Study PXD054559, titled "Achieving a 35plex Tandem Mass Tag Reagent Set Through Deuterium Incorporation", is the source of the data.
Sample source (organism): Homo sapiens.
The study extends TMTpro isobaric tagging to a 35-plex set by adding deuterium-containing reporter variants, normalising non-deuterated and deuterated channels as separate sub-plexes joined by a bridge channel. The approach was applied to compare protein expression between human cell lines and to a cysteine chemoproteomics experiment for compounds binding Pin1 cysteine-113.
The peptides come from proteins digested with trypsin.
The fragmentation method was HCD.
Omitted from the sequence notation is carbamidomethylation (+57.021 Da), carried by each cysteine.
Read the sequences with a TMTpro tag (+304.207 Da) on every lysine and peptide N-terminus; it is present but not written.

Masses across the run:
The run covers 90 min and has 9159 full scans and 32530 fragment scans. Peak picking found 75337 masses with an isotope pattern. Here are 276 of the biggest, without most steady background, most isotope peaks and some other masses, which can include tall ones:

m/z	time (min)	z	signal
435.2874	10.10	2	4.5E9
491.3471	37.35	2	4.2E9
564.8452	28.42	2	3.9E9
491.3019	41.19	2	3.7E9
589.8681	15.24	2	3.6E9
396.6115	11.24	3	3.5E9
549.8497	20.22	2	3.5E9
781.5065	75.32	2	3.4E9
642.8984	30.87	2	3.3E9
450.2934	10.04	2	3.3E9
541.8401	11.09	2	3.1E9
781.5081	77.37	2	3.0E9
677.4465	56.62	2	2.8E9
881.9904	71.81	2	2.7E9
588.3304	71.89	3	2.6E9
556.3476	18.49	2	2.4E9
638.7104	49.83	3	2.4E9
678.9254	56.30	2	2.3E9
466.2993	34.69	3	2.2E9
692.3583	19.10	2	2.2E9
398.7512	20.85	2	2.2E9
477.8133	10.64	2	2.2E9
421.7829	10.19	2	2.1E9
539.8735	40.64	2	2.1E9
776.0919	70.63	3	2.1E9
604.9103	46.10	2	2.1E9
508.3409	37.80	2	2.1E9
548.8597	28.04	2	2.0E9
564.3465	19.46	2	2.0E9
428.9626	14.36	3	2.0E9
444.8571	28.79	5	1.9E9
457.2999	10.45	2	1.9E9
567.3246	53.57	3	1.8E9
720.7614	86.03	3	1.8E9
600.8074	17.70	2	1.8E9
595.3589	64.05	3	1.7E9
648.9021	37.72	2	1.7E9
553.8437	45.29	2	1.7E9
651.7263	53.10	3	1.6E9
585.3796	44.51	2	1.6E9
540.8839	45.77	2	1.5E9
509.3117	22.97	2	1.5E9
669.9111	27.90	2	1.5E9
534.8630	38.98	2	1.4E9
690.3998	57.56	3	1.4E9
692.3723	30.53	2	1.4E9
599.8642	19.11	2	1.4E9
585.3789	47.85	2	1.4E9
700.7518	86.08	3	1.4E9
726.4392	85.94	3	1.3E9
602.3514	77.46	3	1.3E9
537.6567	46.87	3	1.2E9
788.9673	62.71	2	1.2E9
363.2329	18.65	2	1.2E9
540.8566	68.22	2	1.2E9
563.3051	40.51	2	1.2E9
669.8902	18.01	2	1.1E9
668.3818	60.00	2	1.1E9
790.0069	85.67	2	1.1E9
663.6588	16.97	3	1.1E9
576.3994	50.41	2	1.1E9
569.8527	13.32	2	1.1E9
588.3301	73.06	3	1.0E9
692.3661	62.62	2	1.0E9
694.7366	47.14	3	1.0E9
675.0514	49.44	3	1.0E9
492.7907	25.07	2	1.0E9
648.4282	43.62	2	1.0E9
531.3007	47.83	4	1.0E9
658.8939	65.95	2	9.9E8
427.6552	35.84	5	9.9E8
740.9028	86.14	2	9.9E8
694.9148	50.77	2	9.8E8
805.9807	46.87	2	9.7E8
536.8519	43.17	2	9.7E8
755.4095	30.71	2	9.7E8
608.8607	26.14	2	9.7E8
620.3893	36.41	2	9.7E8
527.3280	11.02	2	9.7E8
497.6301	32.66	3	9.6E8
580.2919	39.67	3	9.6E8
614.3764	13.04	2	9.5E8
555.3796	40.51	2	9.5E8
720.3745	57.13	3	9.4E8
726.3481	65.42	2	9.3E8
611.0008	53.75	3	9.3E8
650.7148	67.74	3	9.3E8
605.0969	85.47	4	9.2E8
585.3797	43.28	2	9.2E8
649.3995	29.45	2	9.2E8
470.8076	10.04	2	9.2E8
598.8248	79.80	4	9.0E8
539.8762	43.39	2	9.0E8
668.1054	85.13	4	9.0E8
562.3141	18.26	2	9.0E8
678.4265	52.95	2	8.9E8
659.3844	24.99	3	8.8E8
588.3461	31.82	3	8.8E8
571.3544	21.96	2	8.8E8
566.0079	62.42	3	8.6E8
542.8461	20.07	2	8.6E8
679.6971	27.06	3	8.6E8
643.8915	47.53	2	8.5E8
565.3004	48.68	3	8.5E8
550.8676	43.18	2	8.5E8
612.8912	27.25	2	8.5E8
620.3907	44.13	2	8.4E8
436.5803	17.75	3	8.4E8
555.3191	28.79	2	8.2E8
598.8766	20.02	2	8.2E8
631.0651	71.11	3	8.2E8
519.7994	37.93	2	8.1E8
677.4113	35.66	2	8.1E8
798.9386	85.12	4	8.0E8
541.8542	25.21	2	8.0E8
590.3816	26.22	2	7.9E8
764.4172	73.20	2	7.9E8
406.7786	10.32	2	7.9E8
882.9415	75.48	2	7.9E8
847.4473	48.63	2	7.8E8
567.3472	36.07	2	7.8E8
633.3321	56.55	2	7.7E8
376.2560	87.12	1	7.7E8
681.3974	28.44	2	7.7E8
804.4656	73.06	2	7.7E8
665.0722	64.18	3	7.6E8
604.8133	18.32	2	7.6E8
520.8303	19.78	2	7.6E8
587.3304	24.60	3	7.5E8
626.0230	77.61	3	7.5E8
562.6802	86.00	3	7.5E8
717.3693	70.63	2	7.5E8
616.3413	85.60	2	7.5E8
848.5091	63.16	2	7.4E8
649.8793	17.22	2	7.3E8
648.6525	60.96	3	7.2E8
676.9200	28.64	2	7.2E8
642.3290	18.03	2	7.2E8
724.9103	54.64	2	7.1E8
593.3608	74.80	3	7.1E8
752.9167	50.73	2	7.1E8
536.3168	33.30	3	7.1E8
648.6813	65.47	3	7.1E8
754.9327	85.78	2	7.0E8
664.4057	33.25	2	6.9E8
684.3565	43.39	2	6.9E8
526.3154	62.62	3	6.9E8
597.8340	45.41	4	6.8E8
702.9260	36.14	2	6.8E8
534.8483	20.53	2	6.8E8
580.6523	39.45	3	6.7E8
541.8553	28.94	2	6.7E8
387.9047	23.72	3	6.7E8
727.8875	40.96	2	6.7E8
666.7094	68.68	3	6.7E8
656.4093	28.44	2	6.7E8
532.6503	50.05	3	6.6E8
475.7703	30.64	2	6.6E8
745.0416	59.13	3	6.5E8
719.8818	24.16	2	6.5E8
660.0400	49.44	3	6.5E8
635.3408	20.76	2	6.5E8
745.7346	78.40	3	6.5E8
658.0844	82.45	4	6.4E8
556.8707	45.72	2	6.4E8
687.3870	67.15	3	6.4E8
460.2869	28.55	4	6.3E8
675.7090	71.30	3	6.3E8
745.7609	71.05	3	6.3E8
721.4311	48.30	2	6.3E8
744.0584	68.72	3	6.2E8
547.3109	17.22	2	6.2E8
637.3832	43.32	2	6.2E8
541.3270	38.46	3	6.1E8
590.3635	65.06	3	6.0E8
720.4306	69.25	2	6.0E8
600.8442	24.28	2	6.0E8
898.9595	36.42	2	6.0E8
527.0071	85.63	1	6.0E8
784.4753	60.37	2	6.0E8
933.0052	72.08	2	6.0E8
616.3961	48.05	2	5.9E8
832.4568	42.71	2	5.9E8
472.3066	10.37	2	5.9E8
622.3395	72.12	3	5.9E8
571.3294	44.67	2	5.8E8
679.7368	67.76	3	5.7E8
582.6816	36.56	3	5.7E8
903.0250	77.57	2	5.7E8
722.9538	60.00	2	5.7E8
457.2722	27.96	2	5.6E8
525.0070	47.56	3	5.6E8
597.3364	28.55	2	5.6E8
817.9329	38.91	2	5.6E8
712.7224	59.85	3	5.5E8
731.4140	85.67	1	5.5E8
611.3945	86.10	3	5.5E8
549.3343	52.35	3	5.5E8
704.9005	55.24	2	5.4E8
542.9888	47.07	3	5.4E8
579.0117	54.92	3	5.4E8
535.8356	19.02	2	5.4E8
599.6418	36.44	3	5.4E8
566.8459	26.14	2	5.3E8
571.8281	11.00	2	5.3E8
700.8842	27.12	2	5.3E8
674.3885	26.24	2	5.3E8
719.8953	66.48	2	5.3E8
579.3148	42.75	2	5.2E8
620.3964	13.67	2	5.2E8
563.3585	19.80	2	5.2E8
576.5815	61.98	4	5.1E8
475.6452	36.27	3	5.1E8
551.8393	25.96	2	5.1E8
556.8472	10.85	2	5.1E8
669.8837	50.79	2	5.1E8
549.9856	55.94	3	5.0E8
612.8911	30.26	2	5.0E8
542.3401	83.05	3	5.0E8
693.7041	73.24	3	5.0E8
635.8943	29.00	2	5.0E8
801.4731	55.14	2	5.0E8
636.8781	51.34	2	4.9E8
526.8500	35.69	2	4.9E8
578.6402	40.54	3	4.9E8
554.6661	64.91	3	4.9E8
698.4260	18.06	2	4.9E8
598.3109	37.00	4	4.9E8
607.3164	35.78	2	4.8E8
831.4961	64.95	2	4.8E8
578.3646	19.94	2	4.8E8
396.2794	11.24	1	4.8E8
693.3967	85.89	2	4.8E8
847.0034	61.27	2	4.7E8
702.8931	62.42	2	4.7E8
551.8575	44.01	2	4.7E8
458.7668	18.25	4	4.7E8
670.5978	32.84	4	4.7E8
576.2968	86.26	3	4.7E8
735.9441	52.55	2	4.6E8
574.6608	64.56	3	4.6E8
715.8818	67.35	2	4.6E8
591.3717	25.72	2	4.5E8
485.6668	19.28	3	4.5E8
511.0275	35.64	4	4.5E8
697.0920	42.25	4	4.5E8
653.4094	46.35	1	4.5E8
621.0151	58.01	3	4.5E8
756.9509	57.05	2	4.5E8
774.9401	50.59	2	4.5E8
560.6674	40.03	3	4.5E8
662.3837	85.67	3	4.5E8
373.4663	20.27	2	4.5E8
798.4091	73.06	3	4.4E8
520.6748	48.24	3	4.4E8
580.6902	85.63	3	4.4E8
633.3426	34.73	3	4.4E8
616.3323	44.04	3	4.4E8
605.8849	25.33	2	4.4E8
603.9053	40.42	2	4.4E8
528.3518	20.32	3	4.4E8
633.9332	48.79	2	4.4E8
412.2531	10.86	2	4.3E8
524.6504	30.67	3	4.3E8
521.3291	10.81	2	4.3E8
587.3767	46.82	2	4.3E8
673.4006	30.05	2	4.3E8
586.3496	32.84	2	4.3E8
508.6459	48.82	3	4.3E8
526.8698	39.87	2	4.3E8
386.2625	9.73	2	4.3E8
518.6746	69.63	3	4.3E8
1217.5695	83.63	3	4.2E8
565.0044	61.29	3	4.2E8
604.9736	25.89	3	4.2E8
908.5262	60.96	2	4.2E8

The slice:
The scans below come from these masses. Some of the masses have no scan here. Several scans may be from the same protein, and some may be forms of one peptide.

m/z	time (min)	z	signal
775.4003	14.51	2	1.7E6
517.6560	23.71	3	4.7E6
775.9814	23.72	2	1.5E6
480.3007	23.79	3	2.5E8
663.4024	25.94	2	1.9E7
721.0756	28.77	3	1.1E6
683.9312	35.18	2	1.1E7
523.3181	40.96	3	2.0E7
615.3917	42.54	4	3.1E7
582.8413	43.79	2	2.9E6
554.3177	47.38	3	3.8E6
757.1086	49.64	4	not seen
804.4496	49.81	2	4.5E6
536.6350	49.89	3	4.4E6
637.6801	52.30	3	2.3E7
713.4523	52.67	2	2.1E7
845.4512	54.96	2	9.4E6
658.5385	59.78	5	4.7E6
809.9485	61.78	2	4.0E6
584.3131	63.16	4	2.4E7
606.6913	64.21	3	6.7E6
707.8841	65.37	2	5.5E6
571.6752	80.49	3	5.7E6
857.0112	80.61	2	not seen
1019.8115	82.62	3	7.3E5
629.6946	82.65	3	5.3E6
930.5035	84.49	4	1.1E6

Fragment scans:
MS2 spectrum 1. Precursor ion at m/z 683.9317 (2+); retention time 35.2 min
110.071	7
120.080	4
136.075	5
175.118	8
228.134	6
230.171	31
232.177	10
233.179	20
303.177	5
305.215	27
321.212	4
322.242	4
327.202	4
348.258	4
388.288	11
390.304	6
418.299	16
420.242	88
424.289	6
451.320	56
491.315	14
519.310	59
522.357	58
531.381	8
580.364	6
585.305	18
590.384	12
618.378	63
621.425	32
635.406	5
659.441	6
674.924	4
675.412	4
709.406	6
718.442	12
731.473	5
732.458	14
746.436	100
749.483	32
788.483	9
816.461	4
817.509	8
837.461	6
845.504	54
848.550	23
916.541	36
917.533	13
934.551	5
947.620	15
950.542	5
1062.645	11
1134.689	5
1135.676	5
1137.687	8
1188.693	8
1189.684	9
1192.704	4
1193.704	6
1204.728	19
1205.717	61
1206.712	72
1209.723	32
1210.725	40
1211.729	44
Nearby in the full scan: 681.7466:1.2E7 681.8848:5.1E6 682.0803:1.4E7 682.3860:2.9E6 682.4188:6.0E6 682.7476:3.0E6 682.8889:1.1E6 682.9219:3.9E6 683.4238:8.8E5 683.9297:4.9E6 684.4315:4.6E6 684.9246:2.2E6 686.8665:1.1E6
First choice: DVVQVAK 0.99
Ions assigned: {"b4": 746.436, "b1": 420.242, "b3": 618.378, "b2": 519.310, "y2": 522.357, "y1": 451.320, "b5": 845.504, "b6": 916.541, "y3": 621.425, "y4": 749.483, "whole tag": 305.215, "y5": 848.550, "y6": 947.620, "y4-NH3": 732.458, "a2": 491.315, "a4": 718.442, "a3": 590.384, "a5": 817.509, "int(VQ)": 228.134, "y4-H2O": 731.473, "int(VVQ)": 327.202, "prec-NH3 2+": 675.412, "prec-H2O 2+": 674.924}

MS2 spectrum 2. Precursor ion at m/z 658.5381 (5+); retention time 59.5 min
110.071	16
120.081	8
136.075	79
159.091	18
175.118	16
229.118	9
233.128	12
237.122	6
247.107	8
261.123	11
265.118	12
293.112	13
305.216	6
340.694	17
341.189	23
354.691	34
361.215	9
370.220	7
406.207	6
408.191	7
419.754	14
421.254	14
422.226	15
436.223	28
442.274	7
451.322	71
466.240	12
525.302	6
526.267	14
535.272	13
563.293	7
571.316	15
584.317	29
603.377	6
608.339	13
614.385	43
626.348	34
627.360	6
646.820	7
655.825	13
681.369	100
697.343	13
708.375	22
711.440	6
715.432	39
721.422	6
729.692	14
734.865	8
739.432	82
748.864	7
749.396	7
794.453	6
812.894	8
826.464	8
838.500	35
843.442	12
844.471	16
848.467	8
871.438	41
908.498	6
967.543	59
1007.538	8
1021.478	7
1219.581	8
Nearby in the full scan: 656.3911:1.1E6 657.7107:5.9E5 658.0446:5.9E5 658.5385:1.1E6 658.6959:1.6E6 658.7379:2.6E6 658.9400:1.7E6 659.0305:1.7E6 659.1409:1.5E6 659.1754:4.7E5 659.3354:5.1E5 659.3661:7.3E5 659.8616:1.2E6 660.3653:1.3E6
First choice: HEHYPTPSGWQPPRDPPPNLPYFVR 0.99
Ions assigned: {"y5": 681.369, "imm. Y": 136.075, "b4": 871.438, "b3 2+": 354.691, "y4": 584.317, "b4 2+": 436.223, "y5 2+": 341.189, "b3": 708.375, "imm. W": 159.091, "y1": 175.118, "imm. H": 110.071, "b2": 571.316, "b16 3+": 729.692, "y3": 421.254, "b6-H2O 2+": 526.267, "b15 3+": 697.343, "b6 2+": 535.272, "b9 2+": 655.825, "int(PPRD)": 466.240, "a4": 843.442, "int(YP-CO)": 233.128, "int(YP)": 261.123, "imm. F": 120.081, "b11 2+": 812.894, "int(PPRDP)": 563.293, "b10 2+": 748.864, "int(PYF)": 408.191, "b1": 442.274, "b9-H2O 2+": 646.820, "y7": 908.498, "whole tag": 305.216, "y6": 794.453, "int(PPPN)": 406.207}
Likely co-fragmented peptide: GYTLVEYETYK, 3+, precursor 658.70. Ions: y1 451.322, b2 525.302, y2 614.385, b3 626.348, y3 715.432, b4 739.432, b5 838.500, y4 844.471, b6 967.543, y5 1007.538

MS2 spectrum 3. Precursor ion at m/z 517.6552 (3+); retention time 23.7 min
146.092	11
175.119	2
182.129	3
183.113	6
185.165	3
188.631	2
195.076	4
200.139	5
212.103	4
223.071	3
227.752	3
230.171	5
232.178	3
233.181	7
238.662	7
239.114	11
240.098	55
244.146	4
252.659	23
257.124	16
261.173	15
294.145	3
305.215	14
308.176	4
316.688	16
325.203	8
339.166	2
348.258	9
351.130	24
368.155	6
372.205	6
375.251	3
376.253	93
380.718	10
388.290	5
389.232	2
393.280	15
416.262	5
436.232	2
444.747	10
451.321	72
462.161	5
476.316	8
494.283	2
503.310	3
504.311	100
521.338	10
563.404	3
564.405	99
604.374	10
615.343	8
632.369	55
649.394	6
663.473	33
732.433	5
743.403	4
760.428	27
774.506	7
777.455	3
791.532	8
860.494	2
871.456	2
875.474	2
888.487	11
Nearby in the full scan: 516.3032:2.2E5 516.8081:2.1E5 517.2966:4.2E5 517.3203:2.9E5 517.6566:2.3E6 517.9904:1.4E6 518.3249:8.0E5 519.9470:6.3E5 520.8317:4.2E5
First choice: AQQQQVLK 0.99
Ions assigned: {"b2": 504.311, "y2": 564.405, "b1": 376.253, "y1": 451.321, "b3": 632.369, "y3": 663.473, "b4": 760.428, "int(QQ)": 257.124, "whole tag": 305.215, "b5": 888.487, "a3": 604.374, "a1": 348.258, "a2": 476.316, "y4": 791.532, "b3-NH3": 615.343, "y4-NH3": 774.506, "a4": 732.433, "b4-NH3": 743.403, "b5-NH3": 871.456, "a5": 860.494}

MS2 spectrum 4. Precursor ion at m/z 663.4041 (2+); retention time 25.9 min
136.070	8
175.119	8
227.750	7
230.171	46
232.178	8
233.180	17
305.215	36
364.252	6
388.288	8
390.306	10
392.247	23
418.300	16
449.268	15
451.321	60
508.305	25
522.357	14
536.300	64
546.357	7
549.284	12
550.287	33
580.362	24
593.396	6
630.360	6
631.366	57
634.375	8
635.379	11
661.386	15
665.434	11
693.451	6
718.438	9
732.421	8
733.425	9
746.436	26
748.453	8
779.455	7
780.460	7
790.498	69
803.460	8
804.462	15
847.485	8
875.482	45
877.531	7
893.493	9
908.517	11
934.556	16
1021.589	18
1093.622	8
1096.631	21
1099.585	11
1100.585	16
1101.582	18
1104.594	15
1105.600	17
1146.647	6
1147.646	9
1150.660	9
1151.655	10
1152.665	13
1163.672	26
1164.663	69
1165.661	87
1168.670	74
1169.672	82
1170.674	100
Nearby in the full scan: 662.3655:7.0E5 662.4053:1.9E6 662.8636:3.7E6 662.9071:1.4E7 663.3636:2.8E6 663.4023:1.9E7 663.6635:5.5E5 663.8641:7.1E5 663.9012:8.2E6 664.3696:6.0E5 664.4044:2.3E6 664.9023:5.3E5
First choice: SGSPLEK 0.90
Ions assigned: {"y4": 790.498, "b3": 536.300, "y1": 451.321, "b6": 875.482, "whole tag": 305.215, "b5": 746.436, "a3": 508.305, "y2": 580.362, "b1": 392.247, "y6": 934.556, "b2": 449.268, "a5": 718.438, "a6": 847.485, "y5": 877.531, "y3": 693.451, "a1": 364.252}

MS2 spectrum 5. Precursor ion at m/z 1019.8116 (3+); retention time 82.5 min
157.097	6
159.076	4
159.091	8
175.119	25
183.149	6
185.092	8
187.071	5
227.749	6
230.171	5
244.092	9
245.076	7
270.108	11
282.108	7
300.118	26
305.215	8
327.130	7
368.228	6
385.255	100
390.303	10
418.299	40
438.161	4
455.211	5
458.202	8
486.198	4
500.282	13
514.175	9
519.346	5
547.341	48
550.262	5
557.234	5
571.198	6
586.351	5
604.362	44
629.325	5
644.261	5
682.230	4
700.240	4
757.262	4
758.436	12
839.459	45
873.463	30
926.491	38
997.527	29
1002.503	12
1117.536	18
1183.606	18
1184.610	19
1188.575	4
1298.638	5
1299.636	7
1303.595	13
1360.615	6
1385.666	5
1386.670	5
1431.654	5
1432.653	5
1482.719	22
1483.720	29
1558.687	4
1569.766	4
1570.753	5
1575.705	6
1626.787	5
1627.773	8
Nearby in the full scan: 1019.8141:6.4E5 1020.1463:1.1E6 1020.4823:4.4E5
First choice: LEGPGDEDADGAGSPSDWASPLEDPLR 0.99
Ions assigned: {"y3": 385.255, "b2": 547.341, "y7": 839.459, "b3": 604.362, "b1": 418.299, "y8": 926.491, "b6": 873.463, "y13 M+1": 1483.720, "y9": 997.527, "int(PSD)": 300.118, "y1": 175.119, "y13": 1482.719, "y10 M+1": 1184.610, "b8": 1117.536, "y10": 1183.606, "b10": 1303.595, "y4": 500.282, "b5": 758.436, "b7": 1002.503, "int(PGD)": 270.108, "a1": 390.303, "int(PGDED)": 514.175, "int(ADG)": 244.092, "whole tag": 305.215, "int(SP)": 185.092, "imm. W": 159.091, "int(DE)": 245.076, "int(PSD-H2O)": 282.108, "y11 M+1": 1299.636, "int(GPGD)": 327.130, "y3-NH3": 368.228, "b11": 1360.615, "b14": 1575.705, "int(SP-CO)": 157.097, "int(PLED)": 455.211, "b12 M+1": 1432.653, "y12 M+1": 1386.670, "y15": 1626.787, "b3-H2O": 586.351, "y12": 1385.666, "int(PSDWA)": 557.234, "a2": 519.346, "y5": 629.325, "b12": 1431.654, "y11": 1298.638, "int(PSDWAS)": 644.261, "int(EG)": 187.071, "b9": 1188.575, "int(AS)": 159.076, "int(PSDW)": 486.198, "y14": 1569.766}

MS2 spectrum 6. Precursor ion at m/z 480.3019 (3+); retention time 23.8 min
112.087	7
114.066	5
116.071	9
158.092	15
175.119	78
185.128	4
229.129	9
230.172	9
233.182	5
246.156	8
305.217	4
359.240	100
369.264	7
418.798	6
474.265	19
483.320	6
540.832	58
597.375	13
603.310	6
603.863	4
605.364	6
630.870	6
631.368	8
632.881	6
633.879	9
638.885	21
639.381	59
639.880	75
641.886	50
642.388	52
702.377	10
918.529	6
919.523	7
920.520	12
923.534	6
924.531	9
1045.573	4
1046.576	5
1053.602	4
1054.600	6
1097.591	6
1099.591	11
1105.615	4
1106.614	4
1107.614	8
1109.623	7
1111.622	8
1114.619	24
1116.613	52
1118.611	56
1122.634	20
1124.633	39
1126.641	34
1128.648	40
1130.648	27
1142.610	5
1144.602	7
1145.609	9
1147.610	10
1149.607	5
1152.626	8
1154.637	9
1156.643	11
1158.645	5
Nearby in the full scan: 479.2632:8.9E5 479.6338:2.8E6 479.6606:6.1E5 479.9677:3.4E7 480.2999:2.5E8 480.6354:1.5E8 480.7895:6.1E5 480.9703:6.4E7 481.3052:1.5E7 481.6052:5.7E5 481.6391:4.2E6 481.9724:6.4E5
First choice: KVEDLAR 0.99
Ions assigned: {"y3": 359.240, "y1": 175.119, "b4 2+": 540.832, "y4": 474.265, "y1-NH3": 158.092, "b5 2+": 597.375, "y6": 702.377, "y2-NH3": 229.129, "y2": 246.156, "imm. R-NH3": 112.087, "b1 2+": 369.264, "b2 2+": 418.798, "b3 2+": 483.320, "b6 2+": 632.881, "y5": 603.310, "whole tag": 305.217}

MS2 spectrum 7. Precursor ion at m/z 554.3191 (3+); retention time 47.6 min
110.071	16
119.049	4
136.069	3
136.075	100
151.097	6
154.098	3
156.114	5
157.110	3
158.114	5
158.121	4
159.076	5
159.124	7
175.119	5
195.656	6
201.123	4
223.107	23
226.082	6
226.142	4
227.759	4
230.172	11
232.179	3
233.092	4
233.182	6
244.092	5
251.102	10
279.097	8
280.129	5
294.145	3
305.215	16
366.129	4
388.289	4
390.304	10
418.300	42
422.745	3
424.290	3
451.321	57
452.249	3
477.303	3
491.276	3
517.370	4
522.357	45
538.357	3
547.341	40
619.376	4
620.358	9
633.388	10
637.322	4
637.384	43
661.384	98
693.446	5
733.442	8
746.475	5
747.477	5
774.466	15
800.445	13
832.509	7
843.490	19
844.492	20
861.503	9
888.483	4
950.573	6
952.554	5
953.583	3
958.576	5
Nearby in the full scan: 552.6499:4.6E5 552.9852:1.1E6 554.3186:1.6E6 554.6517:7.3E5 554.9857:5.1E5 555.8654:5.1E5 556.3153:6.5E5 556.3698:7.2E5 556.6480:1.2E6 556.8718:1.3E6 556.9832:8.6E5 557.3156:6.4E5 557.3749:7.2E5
First choice: IENLSYDAK 0.98
Ions assigned: {"imm. Y": 136.075, "b3": 661.384, "y1": 451.321, "y2": 522.357, "y3": 637.384, "b1": 418.300, "b2": 547.341, "int(SY-CO)": 223.107, "b5-H2O": 843.490, "whole tag": 305.215, "b4": 774.466, "y4": 800.445, "a1": 390.304, "a3": 633.388, "int(SY)": 251.102, "y3-NH3": 620.358, "b5": 861.503, "int(YD)": 279.097, "int(EN-H2O)": 226.082, "a4": 746.475, "int(EN)": 244.092, "y3-H2O": 619.376, "int(SY-H2O)": 233.092, "int(LS)": 201.123, "int(SYD)": 366.129}

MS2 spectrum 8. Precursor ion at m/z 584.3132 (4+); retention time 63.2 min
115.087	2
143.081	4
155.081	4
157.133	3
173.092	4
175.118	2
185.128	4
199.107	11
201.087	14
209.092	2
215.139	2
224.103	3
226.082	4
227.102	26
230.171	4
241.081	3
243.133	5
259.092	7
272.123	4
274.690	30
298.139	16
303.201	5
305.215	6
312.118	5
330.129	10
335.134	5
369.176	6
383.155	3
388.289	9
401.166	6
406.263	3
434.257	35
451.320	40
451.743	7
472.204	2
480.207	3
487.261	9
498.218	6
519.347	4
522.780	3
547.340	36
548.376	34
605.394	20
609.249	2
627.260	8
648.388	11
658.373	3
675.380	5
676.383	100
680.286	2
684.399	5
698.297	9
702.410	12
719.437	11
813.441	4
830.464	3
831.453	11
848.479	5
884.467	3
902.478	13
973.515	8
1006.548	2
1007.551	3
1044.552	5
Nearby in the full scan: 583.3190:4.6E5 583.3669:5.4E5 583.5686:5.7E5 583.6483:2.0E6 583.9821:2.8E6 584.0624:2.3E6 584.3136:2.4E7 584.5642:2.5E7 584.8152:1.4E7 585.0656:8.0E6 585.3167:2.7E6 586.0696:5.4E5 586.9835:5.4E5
First choice: ELEPEAAEEALENGPK 0.99
Ions assigned: {"b3": 676.383, "y1": 451.320, "b2": 547.340, "b1": 434.257, "y2": 548.376, "y2 2+": 274.690, "int(EP)": 227.102, "y3": 605.394, "int(PEA)": 298.139, "int(EA)": 201.087, "b5": 902.478, "y4-NH3": 702.410, "int(EP-CO)": 199.107, "y5-NH3": 831.453, "y4": 719.437, "a3": 648.388, "int(AEE)": 330.129, "int(PEAAEE)": 627.260, "b6": 973.515, "int(EE)": 259.092, "int(PEAA)": 369.176, "whole tag": 305.215, "int(PEAAE)": 498.218, "int(EAAE)": 401.166, "y5": 848.479, "y3 2+": 303.201, "int(AEE-H2O)": 312.118, "b7": 1044.552, "int(LE)": 243.133, "a2": 519.347, "int(EA-CO)": 173.092, "int(GP)": 155.081, "int(AA)": 143.081, "int(AL)": 185.128, "int(EAA)": 272.123, "b3-H2O": 658.373, "a1": 406.263, "y5-H2O": 830.464, "int(AL-CO)": 157.133, "b5-H2O": 884.467, "int(EE-H2O)": 241.081, "int(AA-CO)": 115.087, "int(LE-CO)": 215.139, "int(EP-H2O)": 209.092}

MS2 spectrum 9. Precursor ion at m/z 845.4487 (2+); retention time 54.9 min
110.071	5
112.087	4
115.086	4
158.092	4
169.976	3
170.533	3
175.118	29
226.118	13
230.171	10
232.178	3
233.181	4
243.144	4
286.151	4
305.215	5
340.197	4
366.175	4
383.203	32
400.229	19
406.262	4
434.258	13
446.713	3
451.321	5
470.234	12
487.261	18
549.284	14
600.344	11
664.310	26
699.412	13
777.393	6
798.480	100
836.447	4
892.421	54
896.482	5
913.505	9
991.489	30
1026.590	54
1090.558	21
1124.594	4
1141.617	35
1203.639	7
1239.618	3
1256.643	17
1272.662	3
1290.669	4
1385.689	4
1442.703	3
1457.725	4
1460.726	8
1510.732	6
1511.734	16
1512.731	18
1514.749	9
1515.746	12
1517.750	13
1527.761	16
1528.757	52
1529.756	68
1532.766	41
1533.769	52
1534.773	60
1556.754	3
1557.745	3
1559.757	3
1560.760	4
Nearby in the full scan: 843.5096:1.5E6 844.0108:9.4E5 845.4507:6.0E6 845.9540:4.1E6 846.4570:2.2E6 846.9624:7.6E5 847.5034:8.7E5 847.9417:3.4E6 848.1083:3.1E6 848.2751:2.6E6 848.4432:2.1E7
First choice: EDDLDVVLSPQR 0.99
Ions assigned: {"y7": 798.480, "b5": 892.421, "y9": 1026.590, "y10": 1141.617, "y3-NH3": 383.203, "b6": 991.489, "y1": 175.118, "b3": 664.310, "b7": 1090.558, "y3": 400.229, "y4": 487.261, "y11": 1256.643, "b2": 549.284, "int(PQ)": 226.118, "y6": 699.412, "b1": 434.258, "y4-NH3": 470.234, "y5": 600.344, "y8": 913.505, "b8": 1203.639, "b4": 777.393, "whole tag": 305.215, "y8-NH3": 896.482, "a1": 406.262, "y2-NH3": 286.151, "b9": 1290.669, "y10-NH3": 1124.594, "y1-NH3": 158.092, "imm. R-NH3": 112.087, "prec-H2O 2+": 836.447, "b9-H2O": 1272.662, "y11-NH3": 1239.618}

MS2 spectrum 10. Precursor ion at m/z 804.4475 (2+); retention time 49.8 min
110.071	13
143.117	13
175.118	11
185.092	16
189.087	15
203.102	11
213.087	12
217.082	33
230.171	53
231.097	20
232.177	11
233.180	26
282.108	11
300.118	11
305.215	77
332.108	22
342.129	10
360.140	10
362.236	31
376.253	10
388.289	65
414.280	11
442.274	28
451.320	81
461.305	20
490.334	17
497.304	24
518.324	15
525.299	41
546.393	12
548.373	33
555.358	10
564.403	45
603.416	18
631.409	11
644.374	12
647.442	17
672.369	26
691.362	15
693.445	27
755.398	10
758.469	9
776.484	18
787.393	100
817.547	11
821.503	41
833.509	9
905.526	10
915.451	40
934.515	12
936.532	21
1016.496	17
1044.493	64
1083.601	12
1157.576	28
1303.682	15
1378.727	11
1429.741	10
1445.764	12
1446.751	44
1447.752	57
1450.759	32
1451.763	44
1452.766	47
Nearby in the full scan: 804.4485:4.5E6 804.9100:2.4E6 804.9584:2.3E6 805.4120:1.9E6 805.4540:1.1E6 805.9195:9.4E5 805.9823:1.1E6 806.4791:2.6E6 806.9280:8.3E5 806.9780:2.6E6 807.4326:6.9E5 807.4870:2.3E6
First choice: GYFDQELK 0.99
Ions assigned: {"b4": 787.393, "y1": 451.320, "whole tag": 305.215, "b6": 1044.493, "y2": 564.403, "y4": 821.503, "b2": 525.299, "b5": 915.451, "b1": 362.236, "b7": 1157.576, "y3": 693.445, "b3": 672.369, "a2": 497.304, "y5": 936.532, "a6": 1016.496, "y2-H2O": 546.393, "y6": 1083.601, "a3": 644.374}

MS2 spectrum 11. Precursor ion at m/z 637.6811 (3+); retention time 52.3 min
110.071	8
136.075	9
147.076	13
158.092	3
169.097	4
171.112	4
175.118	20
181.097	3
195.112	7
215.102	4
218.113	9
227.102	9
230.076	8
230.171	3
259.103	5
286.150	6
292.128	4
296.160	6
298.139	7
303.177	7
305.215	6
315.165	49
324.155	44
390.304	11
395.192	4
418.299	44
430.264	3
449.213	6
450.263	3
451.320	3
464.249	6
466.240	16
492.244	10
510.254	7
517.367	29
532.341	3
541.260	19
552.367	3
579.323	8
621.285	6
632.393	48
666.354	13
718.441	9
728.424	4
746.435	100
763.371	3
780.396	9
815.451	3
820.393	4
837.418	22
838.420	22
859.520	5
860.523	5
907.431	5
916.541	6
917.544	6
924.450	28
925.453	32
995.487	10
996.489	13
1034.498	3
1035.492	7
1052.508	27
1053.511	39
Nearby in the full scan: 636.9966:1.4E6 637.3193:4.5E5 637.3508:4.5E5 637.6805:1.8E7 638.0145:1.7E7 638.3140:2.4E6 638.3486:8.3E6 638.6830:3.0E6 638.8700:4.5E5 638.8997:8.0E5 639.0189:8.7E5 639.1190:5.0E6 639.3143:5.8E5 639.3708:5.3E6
First choice: IVDNLGASGNSLYQR 0.99
Ions assigned: {"b4": 746.435, "int(NSL)": 315.165, "b3": 632.393, "b1": 418.299, "y8 M+1": 925.453, "b2": 517.367, "y8": 924.450, "y10": 1052.508, "y7 M+1": 838.420, "y7": 837.418, "y1": 175.118, "y3": 466.240, "y5": 666.354, "a1": 390.304, "int(SLYQ)": 492.244, "y9": 995.487, "imm. Y": 136.075, "a4": 718.441, "y6": 780.396, "y4": 579.323, "int(DN)": 230.076, "y10-NH3": 1035.492, "y2": 303.177, "whole tag": 305.215, "b6 M+1": 917.544, "y2-NH3": 286.150, "b6": 916.541, "y3-NH3": 449.213, "y8-NH3": 907.431, "b5 M+1": 860.523, "b5": 859.520, "int(SGN)": 259.103, "y7-NH3": 820.393, "int(YQ)": 292.128, "b4-H2O": 728.424, "int(VD)": 215.102, "int(LG)": 171.112, "y10-H2O": 1034.498, "y6-NH3": 763.371, "y1-NH3": 158.092}

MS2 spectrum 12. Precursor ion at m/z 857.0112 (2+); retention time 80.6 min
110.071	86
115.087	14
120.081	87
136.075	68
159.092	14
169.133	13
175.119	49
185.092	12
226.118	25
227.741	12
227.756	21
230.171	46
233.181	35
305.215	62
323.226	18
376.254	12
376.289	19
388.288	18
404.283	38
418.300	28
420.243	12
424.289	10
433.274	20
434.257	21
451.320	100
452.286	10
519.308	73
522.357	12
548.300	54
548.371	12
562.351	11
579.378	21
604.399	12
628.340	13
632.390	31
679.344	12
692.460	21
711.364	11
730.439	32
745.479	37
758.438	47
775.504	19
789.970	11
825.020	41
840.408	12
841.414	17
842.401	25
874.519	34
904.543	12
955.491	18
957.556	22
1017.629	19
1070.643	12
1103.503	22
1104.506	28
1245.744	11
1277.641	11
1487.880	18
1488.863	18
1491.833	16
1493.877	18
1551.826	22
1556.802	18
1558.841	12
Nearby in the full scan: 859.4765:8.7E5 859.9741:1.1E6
First choice: VDILEM(+15.99)LQK 0.99
Ions assigned: {"y1": 451.320, "b2": 519.308, "whole tag": 305.215, "b1": 404.283, "b4": 745.479, "b5": 874.519, "b3": 632.390, "b6-CH4SO": 957.556, "y3": 692.460, "y2": 579.378, "y4-CH4SO": 775.504, "y6-CH4SO": 1017.629, "a1": 376.289, "b7-CH4SO": 1070.643, "y5-CH4SO": 904.543, "a3": 604.399, "y2-NH3": 562.351}

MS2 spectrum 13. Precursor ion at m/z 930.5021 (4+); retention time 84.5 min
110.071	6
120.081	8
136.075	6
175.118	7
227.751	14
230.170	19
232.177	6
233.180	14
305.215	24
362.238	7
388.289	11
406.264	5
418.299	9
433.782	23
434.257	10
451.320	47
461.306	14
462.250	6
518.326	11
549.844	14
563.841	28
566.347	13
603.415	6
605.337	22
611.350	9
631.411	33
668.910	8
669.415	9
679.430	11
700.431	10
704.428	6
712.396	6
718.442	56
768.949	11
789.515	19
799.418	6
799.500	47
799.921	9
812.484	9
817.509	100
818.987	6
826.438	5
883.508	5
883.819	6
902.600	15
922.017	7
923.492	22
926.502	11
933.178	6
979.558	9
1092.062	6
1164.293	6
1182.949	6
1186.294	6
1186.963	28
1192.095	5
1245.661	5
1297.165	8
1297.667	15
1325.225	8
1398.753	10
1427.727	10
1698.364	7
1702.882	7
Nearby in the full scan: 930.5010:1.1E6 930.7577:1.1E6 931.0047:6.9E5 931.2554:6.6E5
First choice: EKPYPIAEVEQ(+0.98)LDRLEEFPNTCK 0.80; another sequence or form 0.20
Ions assigned: {"y1": 451.320, "b4 2+": 563.841, "whole tag": 305.215, "b2 2+": 433.782, "y5": 923.492, "y19 2+ M+1": 1297.667, "b8 2+": 768.949, "b1": 434.257, "b18 2+": 1398.753, "y10 2+ M+1": 799.921, "y2": 611.350, "b6 2+ M+1": 669.415, "b17 2+": 1325.225, "b6 2+": 668.910, "y19 2+": 1297.165, "imm. F": 120.081, "imm. Y": 136.075, "b7 2+": 704.428, "b17 3+": 883.819, "y3": 712.396, "y15 2+": 1092.062, "y5 2+": 462.250, "y10 2+": 799.418, "a1": 406.264, "y17 2+": 1192.095, "y4": 826.438}

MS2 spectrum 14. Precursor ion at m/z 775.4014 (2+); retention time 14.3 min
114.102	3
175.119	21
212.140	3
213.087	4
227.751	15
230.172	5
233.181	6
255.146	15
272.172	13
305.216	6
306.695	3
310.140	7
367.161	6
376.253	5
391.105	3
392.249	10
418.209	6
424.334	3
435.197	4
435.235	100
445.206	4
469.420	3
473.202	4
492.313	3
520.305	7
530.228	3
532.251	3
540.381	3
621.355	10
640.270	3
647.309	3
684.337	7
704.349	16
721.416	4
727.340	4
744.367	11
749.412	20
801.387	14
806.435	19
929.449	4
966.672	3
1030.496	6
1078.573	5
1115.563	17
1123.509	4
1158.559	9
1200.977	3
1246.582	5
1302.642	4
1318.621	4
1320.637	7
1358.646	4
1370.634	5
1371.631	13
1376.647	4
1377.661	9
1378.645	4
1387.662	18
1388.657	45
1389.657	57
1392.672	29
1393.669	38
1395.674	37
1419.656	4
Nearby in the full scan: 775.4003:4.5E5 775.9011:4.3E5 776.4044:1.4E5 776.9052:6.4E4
First choice: SQTQGPPDYPR 0.99
Ions assigned: {"y3": 435.235, "y1": 175.119, "b4": 749.412, "b5": 806.435, "b8": 1115.563, "y2-NH3": 255.146, "y7": 801.387, "y2": 272.172, "y6": 744.367, "b1": 392.249, "b3": 621.355, "y10": 1158.559, "int(PPD)": 310.140, "b2": 520.305, "y3-NH3": 418.209, "int(GPPD)": 367.161, "whole tag": 305.216, "y9": 1030.496, "y8": 929.449, "a4": 721.416, "int(PD)": 213.087, "b10-NH3": 1358.646, "y6-NH3": 727.340, "int(PPDY)": 473.202, "a2": 492.313, "y4-H2O": 532.251, "y5": 647.309}

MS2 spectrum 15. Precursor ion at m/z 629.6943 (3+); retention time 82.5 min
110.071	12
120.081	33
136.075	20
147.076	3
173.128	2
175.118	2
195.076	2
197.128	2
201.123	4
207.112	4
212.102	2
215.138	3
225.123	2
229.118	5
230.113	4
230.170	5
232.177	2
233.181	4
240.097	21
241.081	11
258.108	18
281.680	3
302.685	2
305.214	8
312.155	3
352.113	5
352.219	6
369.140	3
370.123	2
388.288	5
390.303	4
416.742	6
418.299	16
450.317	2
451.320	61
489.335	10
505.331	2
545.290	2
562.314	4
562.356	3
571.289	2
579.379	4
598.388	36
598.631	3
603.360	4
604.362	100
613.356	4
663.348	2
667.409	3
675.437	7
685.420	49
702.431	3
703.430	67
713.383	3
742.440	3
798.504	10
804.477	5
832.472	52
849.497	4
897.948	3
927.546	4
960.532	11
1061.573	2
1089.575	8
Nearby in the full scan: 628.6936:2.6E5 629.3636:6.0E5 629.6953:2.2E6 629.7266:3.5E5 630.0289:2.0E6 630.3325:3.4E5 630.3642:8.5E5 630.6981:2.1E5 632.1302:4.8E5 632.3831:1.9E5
First choice: LADVEQELSFK 0.99
Ions assigned: {"b3": 604.362, "b4": 703.430, "y1": 451.320, "b5": 832.472, "y3": 685.420, "y2": 598.388, "imm. F": 120.081, "int(EQ-H2O)": 240.097, "int(EQ)": 258.108, "b1": 418.299, "b6": 960.532, "y4": 798.504, "b2": 489.335, "whole tag": 305.214, "b7": 1089.575, "a4": 675.437, "a5": 804.477, "int(VE)": 229.118, "a1": 390.303, "y5": 927.546, "int(EQ-CO)": 230.113, "int(LS)": 201.123, "y3-H2O": 667.409, "int(LS-CO)": 173.128, "a7": 1061.573}

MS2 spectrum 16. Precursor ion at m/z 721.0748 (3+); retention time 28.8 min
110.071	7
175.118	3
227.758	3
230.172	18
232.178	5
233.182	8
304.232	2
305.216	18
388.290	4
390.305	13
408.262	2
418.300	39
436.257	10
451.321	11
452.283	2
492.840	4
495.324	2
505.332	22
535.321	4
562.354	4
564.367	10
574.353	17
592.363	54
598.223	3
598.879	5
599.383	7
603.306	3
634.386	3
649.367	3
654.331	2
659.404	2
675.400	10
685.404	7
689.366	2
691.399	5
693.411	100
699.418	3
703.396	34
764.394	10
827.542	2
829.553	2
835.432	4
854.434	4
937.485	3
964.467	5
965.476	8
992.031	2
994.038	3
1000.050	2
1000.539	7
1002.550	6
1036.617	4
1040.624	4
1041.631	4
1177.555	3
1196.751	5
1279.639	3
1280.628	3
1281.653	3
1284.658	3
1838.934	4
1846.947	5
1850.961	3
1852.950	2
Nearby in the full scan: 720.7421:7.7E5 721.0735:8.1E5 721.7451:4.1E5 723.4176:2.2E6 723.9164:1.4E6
First choice: MVNDAEPDTKK isolated at M+1 0.90
Ions assigned: {"whole tag": 305.216, "y1": 451.321, "b4": 764.394, "b1": 436.257, "b6 M+1": 965.476, "y5 2+ M+1": 599.383, "b6": 964.467, "y5 2+": 598.879, "y5": 1196.751, "b2": 535.321, "b5": 835.432, "y3 2+": 492.840, "b3": 649.367, "a1": 408.262}

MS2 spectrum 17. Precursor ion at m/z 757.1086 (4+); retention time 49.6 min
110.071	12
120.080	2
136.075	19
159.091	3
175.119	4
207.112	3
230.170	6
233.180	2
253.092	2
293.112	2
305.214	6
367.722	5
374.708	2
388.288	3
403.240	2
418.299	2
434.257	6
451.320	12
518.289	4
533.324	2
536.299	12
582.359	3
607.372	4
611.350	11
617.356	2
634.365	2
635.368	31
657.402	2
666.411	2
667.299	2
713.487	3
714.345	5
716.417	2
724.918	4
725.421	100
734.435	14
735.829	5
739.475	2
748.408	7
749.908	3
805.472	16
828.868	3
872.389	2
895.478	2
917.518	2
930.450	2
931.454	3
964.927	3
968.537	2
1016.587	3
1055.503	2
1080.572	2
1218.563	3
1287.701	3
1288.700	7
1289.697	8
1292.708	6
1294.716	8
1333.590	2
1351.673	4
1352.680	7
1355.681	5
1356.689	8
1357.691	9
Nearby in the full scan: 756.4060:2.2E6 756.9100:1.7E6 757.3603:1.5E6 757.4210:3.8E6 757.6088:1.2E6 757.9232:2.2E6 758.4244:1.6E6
First choice: GSSVVAYEGQSWHDYCFHCK 0.99
Ions assigned: {"b4": 635.368, "imm. Y": 136.075, "b6": 805.472, "b5": 734.435, "y1": 451.320, "imm. H": 110.071, "b3": 536.299, "y2": 611.350, "y3": 748.408, "whole tag": 305.214, "y8 2+": 735.829, "b3-H2O": 518.289, "a4": 607.372, "b11-H2O": 1351.673, "imm. W": 159.091, "y12 2+": 964.927, "y9 2+": 828.868, "y6": 1218.563, "y10 2+": 872.389, "y4": 895.478, "imm. F": 120.080, "b4-H2O": 617.356, "y7": 1333.590, "y5": 1055.503, "b7": 968.537, "y7 2+": 667.299, "int(YE)": 293.112, "int(HD)": 253.092, "y3 2+": 374.708, "b5-H2O": 716.417}

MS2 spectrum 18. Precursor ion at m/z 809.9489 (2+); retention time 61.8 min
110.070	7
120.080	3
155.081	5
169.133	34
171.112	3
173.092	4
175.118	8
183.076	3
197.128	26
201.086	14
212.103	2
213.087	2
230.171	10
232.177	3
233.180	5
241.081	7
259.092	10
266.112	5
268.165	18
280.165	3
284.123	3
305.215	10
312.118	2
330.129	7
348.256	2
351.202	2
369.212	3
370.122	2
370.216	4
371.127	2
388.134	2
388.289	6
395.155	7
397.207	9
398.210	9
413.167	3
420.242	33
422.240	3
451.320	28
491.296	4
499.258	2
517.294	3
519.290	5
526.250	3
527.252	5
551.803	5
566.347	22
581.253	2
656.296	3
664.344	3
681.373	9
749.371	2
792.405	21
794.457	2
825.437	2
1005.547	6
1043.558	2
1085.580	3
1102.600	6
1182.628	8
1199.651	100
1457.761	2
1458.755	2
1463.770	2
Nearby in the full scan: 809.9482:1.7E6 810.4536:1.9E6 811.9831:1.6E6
Compared with scan 2, the neutral mass is about 1669.77 Da lighter. Recurring here: that scan's y1, y5 and y6.
First choice: DPPPNLPYFVR 0.99
Ions assigned: {"y10": 1199.651, "b1": 420.242, "whole tag": 305.215, "y5": 681.373, "y1": 175.118, "y10-NH3": 1182.628, "y9": 1102.600, "y8": 1005.547, "int(PPPNL)": 519.290, "y9 2+": 551.803, "y5-NH3": 664.344, "b2": 517.294, "int(PPNL)": 422.240, "imm. F": 120.080, "y9-NH3": 1085.580, "y6": 794.457, "b5": 825.437}

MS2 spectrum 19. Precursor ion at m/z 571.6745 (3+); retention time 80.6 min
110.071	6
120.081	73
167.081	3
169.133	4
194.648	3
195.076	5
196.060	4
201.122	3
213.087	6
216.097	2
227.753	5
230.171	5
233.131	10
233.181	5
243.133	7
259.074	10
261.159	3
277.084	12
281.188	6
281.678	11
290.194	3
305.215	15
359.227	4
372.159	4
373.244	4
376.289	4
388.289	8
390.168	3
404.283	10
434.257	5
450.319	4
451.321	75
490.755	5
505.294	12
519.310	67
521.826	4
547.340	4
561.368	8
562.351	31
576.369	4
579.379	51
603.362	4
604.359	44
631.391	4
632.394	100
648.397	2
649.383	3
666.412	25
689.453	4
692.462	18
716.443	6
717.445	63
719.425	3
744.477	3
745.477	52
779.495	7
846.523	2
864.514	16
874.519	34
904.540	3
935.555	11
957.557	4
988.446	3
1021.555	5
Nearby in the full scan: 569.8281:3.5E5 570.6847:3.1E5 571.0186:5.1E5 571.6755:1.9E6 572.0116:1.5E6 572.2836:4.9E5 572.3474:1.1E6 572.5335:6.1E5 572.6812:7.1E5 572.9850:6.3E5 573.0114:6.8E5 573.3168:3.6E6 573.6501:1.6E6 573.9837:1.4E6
Same neutral mass as scan 12, at another charge and at about the same time. Recurring here: scan 12's b1, b2, b3, b4, b5, y1, y2 and y3.
First choice: VDILEM(+15.99)LQK 0.99
Ions assigned: {"b3": 632.394, "y1": 451.321, "b2": 519.310, "b4": 745.477, "y2": 579.379, "b5": 874.519, "y2-NH3": 562.351, "y3": 692.462, "whole tag": 305.215, "int(EM(+15.99))": 277.084, "y2-NH3 2+": 281.678, "b1": 404.283, "int(EM(+15.99)-H2O)": 259.074, "y2-H2O": 561.368, "int(LE)": 243.133, "b6": 1021.555, "b6-CH4SO": 957.557, "int(LEM(+15.99)-H2O)": 372.159, "a1": 376.289, "int(LEM(+15.99))": 390.168, "y5-CH4SO": 904.540, "y2 2+": 290.194, "a5": 846.523}

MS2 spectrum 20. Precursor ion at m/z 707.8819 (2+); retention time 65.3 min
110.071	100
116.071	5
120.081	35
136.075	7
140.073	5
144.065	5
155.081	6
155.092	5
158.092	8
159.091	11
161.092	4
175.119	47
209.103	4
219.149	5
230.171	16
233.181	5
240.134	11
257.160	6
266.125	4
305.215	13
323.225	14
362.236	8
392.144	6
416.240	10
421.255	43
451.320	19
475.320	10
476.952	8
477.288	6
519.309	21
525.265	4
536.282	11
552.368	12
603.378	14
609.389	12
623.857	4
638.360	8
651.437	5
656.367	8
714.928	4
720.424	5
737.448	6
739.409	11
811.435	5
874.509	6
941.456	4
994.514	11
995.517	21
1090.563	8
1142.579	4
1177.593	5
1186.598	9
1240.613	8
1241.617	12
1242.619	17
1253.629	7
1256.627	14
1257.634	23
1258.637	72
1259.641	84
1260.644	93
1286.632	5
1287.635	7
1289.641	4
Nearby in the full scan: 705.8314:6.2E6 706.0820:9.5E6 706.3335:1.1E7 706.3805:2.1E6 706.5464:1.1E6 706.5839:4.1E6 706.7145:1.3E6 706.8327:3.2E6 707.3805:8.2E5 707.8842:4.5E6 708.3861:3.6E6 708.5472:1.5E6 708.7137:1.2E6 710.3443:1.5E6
First choice: GIQFEDFVR 0.90
Ions assigned: {"y1": 175.119, "y3": 421.255, "imm. F": 120.081, "b3": 603.378, "whole tag": 305.215, "b6": 994.514, "y4": 536.282, "b2": 475.320, "b1": 362.236, "y1-NH3": 158.092, "y2-NH3": 257.160}

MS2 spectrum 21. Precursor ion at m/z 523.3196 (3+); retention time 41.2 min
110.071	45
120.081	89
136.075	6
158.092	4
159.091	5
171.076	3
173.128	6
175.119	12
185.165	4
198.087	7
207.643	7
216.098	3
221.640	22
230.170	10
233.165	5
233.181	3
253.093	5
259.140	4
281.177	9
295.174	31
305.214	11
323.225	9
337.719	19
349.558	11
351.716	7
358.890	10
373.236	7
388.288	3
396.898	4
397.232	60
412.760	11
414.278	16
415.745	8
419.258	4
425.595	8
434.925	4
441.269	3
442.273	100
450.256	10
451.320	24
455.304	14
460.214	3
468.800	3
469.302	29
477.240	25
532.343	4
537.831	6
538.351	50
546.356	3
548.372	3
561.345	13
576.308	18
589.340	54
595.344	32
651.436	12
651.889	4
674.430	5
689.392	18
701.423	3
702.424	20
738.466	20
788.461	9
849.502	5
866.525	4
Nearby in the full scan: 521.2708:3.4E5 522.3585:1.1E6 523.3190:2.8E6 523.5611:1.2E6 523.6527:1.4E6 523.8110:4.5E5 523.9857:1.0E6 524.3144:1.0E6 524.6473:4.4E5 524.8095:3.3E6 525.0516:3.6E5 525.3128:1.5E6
First choice: HFIQSLSK 0.99
Ions assigned: {"b1": 442.273, "imm. F": 120.081, "b2": 589.340, "y2": 538.351, "imm. H": 110.071, "b2 2+": 295.174, "y1": 451.320, "b1 2+": 221.640, "y4": 738.466, "b3": 702.424, "a1": 414.278, "a2": 561.345, "y3": 651.436, "whole tag": 305.214, "b5-H2O 2+": 450.256, "b4 2+": 415.745, "b3 2+": 351.716, "int(QS-H2O)": 198.087, "a3": 674.430, "y5-NH3": 849.502, "y5": 866.525, "int(QS)": 216.098}

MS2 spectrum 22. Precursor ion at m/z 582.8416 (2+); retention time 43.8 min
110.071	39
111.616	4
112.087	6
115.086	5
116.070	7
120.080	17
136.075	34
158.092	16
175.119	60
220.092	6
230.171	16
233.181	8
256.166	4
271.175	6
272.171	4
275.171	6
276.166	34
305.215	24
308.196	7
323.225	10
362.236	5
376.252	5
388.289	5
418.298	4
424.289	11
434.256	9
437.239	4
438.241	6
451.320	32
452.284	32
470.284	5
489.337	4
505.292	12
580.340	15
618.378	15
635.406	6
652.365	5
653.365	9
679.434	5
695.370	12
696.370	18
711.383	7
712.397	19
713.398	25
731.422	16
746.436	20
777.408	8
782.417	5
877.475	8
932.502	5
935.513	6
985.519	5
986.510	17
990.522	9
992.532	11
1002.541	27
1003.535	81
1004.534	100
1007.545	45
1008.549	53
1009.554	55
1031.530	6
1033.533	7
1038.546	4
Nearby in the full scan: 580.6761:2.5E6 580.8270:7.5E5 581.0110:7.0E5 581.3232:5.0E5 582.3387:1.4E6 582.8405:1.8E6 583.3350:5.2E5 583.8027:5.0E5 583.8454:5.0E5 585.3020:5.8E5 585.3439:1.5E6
First choice: EALQMLR 0.98
Ions assigned: {"y1": 175.119, "whole tag": 305.215, "b4": 746.436, "y1-NH3": 158.092, "y6": 731.422, "b3": 618.378, "b2": 505.292, "b1": 434.256, "b5": 877.475, "imm. R-NH3": 112.087, "y2-NH3": 271.175}

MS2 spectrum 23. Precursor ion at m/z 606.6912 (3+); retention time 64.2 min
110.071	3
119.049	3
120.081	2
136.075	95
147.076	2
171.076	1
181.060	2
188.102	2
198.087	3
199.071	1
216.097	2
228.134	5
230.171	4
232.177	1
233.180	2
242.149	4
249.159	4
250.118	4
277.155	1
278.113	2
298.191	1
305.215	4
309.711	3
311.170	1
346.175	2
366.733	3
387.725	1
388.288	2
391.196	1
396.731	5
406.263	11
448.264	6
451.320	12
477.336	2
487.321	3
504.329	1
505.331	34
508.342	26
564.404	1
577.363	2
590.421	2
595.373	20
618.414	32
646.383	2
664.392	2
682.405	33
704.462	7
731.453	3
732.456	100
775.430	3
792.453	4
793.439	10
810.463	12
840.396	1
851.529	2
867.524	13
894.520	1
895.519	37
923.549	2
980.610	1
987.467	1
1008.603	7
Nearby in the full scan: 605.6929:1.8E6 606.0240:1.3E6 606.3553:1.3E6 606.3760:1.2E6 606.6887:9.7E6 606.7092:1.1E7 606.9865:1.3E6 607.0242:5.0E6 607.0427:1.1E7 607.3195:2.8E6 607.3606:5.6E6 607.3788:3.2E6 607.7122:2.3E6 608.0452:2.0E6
First choice: TVLNYLQSSGK 0.99
Ions assigned: {"b4": 732.456, "imm. Y": 136.075, "b5": 895.519, "b2": 505.331, "y4": 682.405, "b3": 618.414, "y2": 508.342, "y3": 595.373, "a5": 867.524, "y5": 810.463, "y1": 451.320, "b1": 406.263, "y5-NH3": 793.439, "a4": 704.462, "b6": 1008.603, "int(LN)": 228.134, "y5-H2O 2+": 396.731, "int(NY-CO)": 250.118, "y5-H2O": 792.453, "whole tag": 305.215, "int(LQ)": 242.149, "int(YL-CO)": 249.159, "int(QS-H2O)": 198.087, "b2-H2O": 487.321, "y4-H2O": 664.392, "a2": 477.336, "int(QS)": 216.097, "a3": 590.421, "int(QS-CO)": 188.102, "int(NY)": 278.113, "y6": 923.549, "y3-H2O": 577.363, "int(YL)": 277.155, "y3 2+": 298.191, "int(LNY)": 391.196, "a6": 980.610}

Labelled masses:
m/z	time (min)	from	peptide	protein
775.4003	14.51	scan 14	SQTQGPPDYPR	MRPL49
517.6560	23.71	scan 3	AQQQQVLK	DLG5
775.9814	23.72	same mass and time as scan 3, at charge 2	AQQQQVLK	DLG5
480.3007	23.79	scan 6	KVEDLAR	DDX18
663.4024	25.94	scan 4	SGSPLEK	EIF4ENIF1
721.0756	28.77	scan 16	MVNDAEPDTKK isolated at M+1	DDX18
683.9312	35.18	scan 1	DVVQVAK	SACS
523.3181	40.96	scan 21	HFIQSLSK	SKIC3
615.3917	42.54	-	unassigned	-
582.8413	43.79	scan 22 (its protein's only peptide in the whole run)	EALQMLR	APOBEC3B (or a close relative) (rests on one peptide)
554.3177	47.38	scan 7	IENLSYDAK	SACS
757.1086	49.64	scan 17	GSSVVAYEGQSWHDYCFHCK	FHL1 (or a close relative)
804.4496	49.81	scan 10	GYFDQELK	MRPL49
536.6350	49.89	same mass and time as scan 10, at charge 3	GYFDQELK	MRPL49
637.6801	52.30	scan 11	IVDNLGASGNSLYQR	SKIC3
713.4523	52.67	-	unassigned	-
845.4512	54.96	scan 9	EDDLDVVLSPQR	EIF4ENIF1
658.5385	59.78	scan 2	HEHYPTPSGWQPPRDPPPNLPYFVR	MRPL49
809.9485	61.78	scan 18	DPPPNLPYFVR	MRPL49
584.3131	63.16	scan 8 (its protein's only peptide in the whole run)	ELEPEAAEEALENGPK	ACBD3 (rests on one peptide)
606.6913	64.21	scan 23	TVLNYLQSSGK	SACS
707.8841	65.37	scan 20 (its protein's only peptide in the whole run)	GIQFEDFVR	CHST10 (rests on one peptide)
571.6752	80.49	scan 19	VDILEM(+15.99)LQK	EIF4ENIF1
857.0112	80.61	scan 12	VDILEM(+15.99)LQK	EIF4ENIF1
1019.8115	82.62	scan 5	LEGPGDEDADGAGSPSDWASPLEDPLR	TBC1D12
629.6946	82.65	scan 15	LADVEQELSFK	DLG5
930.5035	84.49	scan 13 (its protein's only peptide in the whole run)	EKPYPIAEVEQ(+0.98)LDRLEEFPNTCK (uncertain)	LONP2, if the peptide is right (rests on one peptide)

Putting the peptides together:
- Scans 1, 7 and 23: 3 peptides of Sacsin (SACS, Q9NZJ4). These scans cover residues 589-599, 1102-1108 and 3485-3493 of its 4579 residues.
- Scans 2, 10, 14 and 18: 4 peptides of Large ribosomal subunit protein mL49 (MRPL49, Q13405). These scans cover residues 27-37, 63-87 and 151-158 of its 166 residues.
- Scans 3 and 15: 2 peptides of Disks large homolog 5 (DLG5, Q8TDM6). These scans cover residues 284-291 and 1605-1615 of its 1919 residues.
- Scans 4, 9, 12 and 19: 3 peptides of Eukaryotic translation initiation factor 4E transporter (EIF4ENIF1, Q9NRA8). These scans cover residues 107-118, 136-142 and 396-404 of its 985 residues.
- Scans 6 and 16: 2 peptides of ATP-dependent RNA helicase DDX18 (DDX18, Q9NVP1). These scans cover residues 117-127 and 370-376 of its 670 residues.
- Scans 11 and 21: 2 peptides of Superkiller complex protein 3 (SKIC3, Q6PGP7). These scans cover residues 207-214 and 335-349 of its 1564 residues.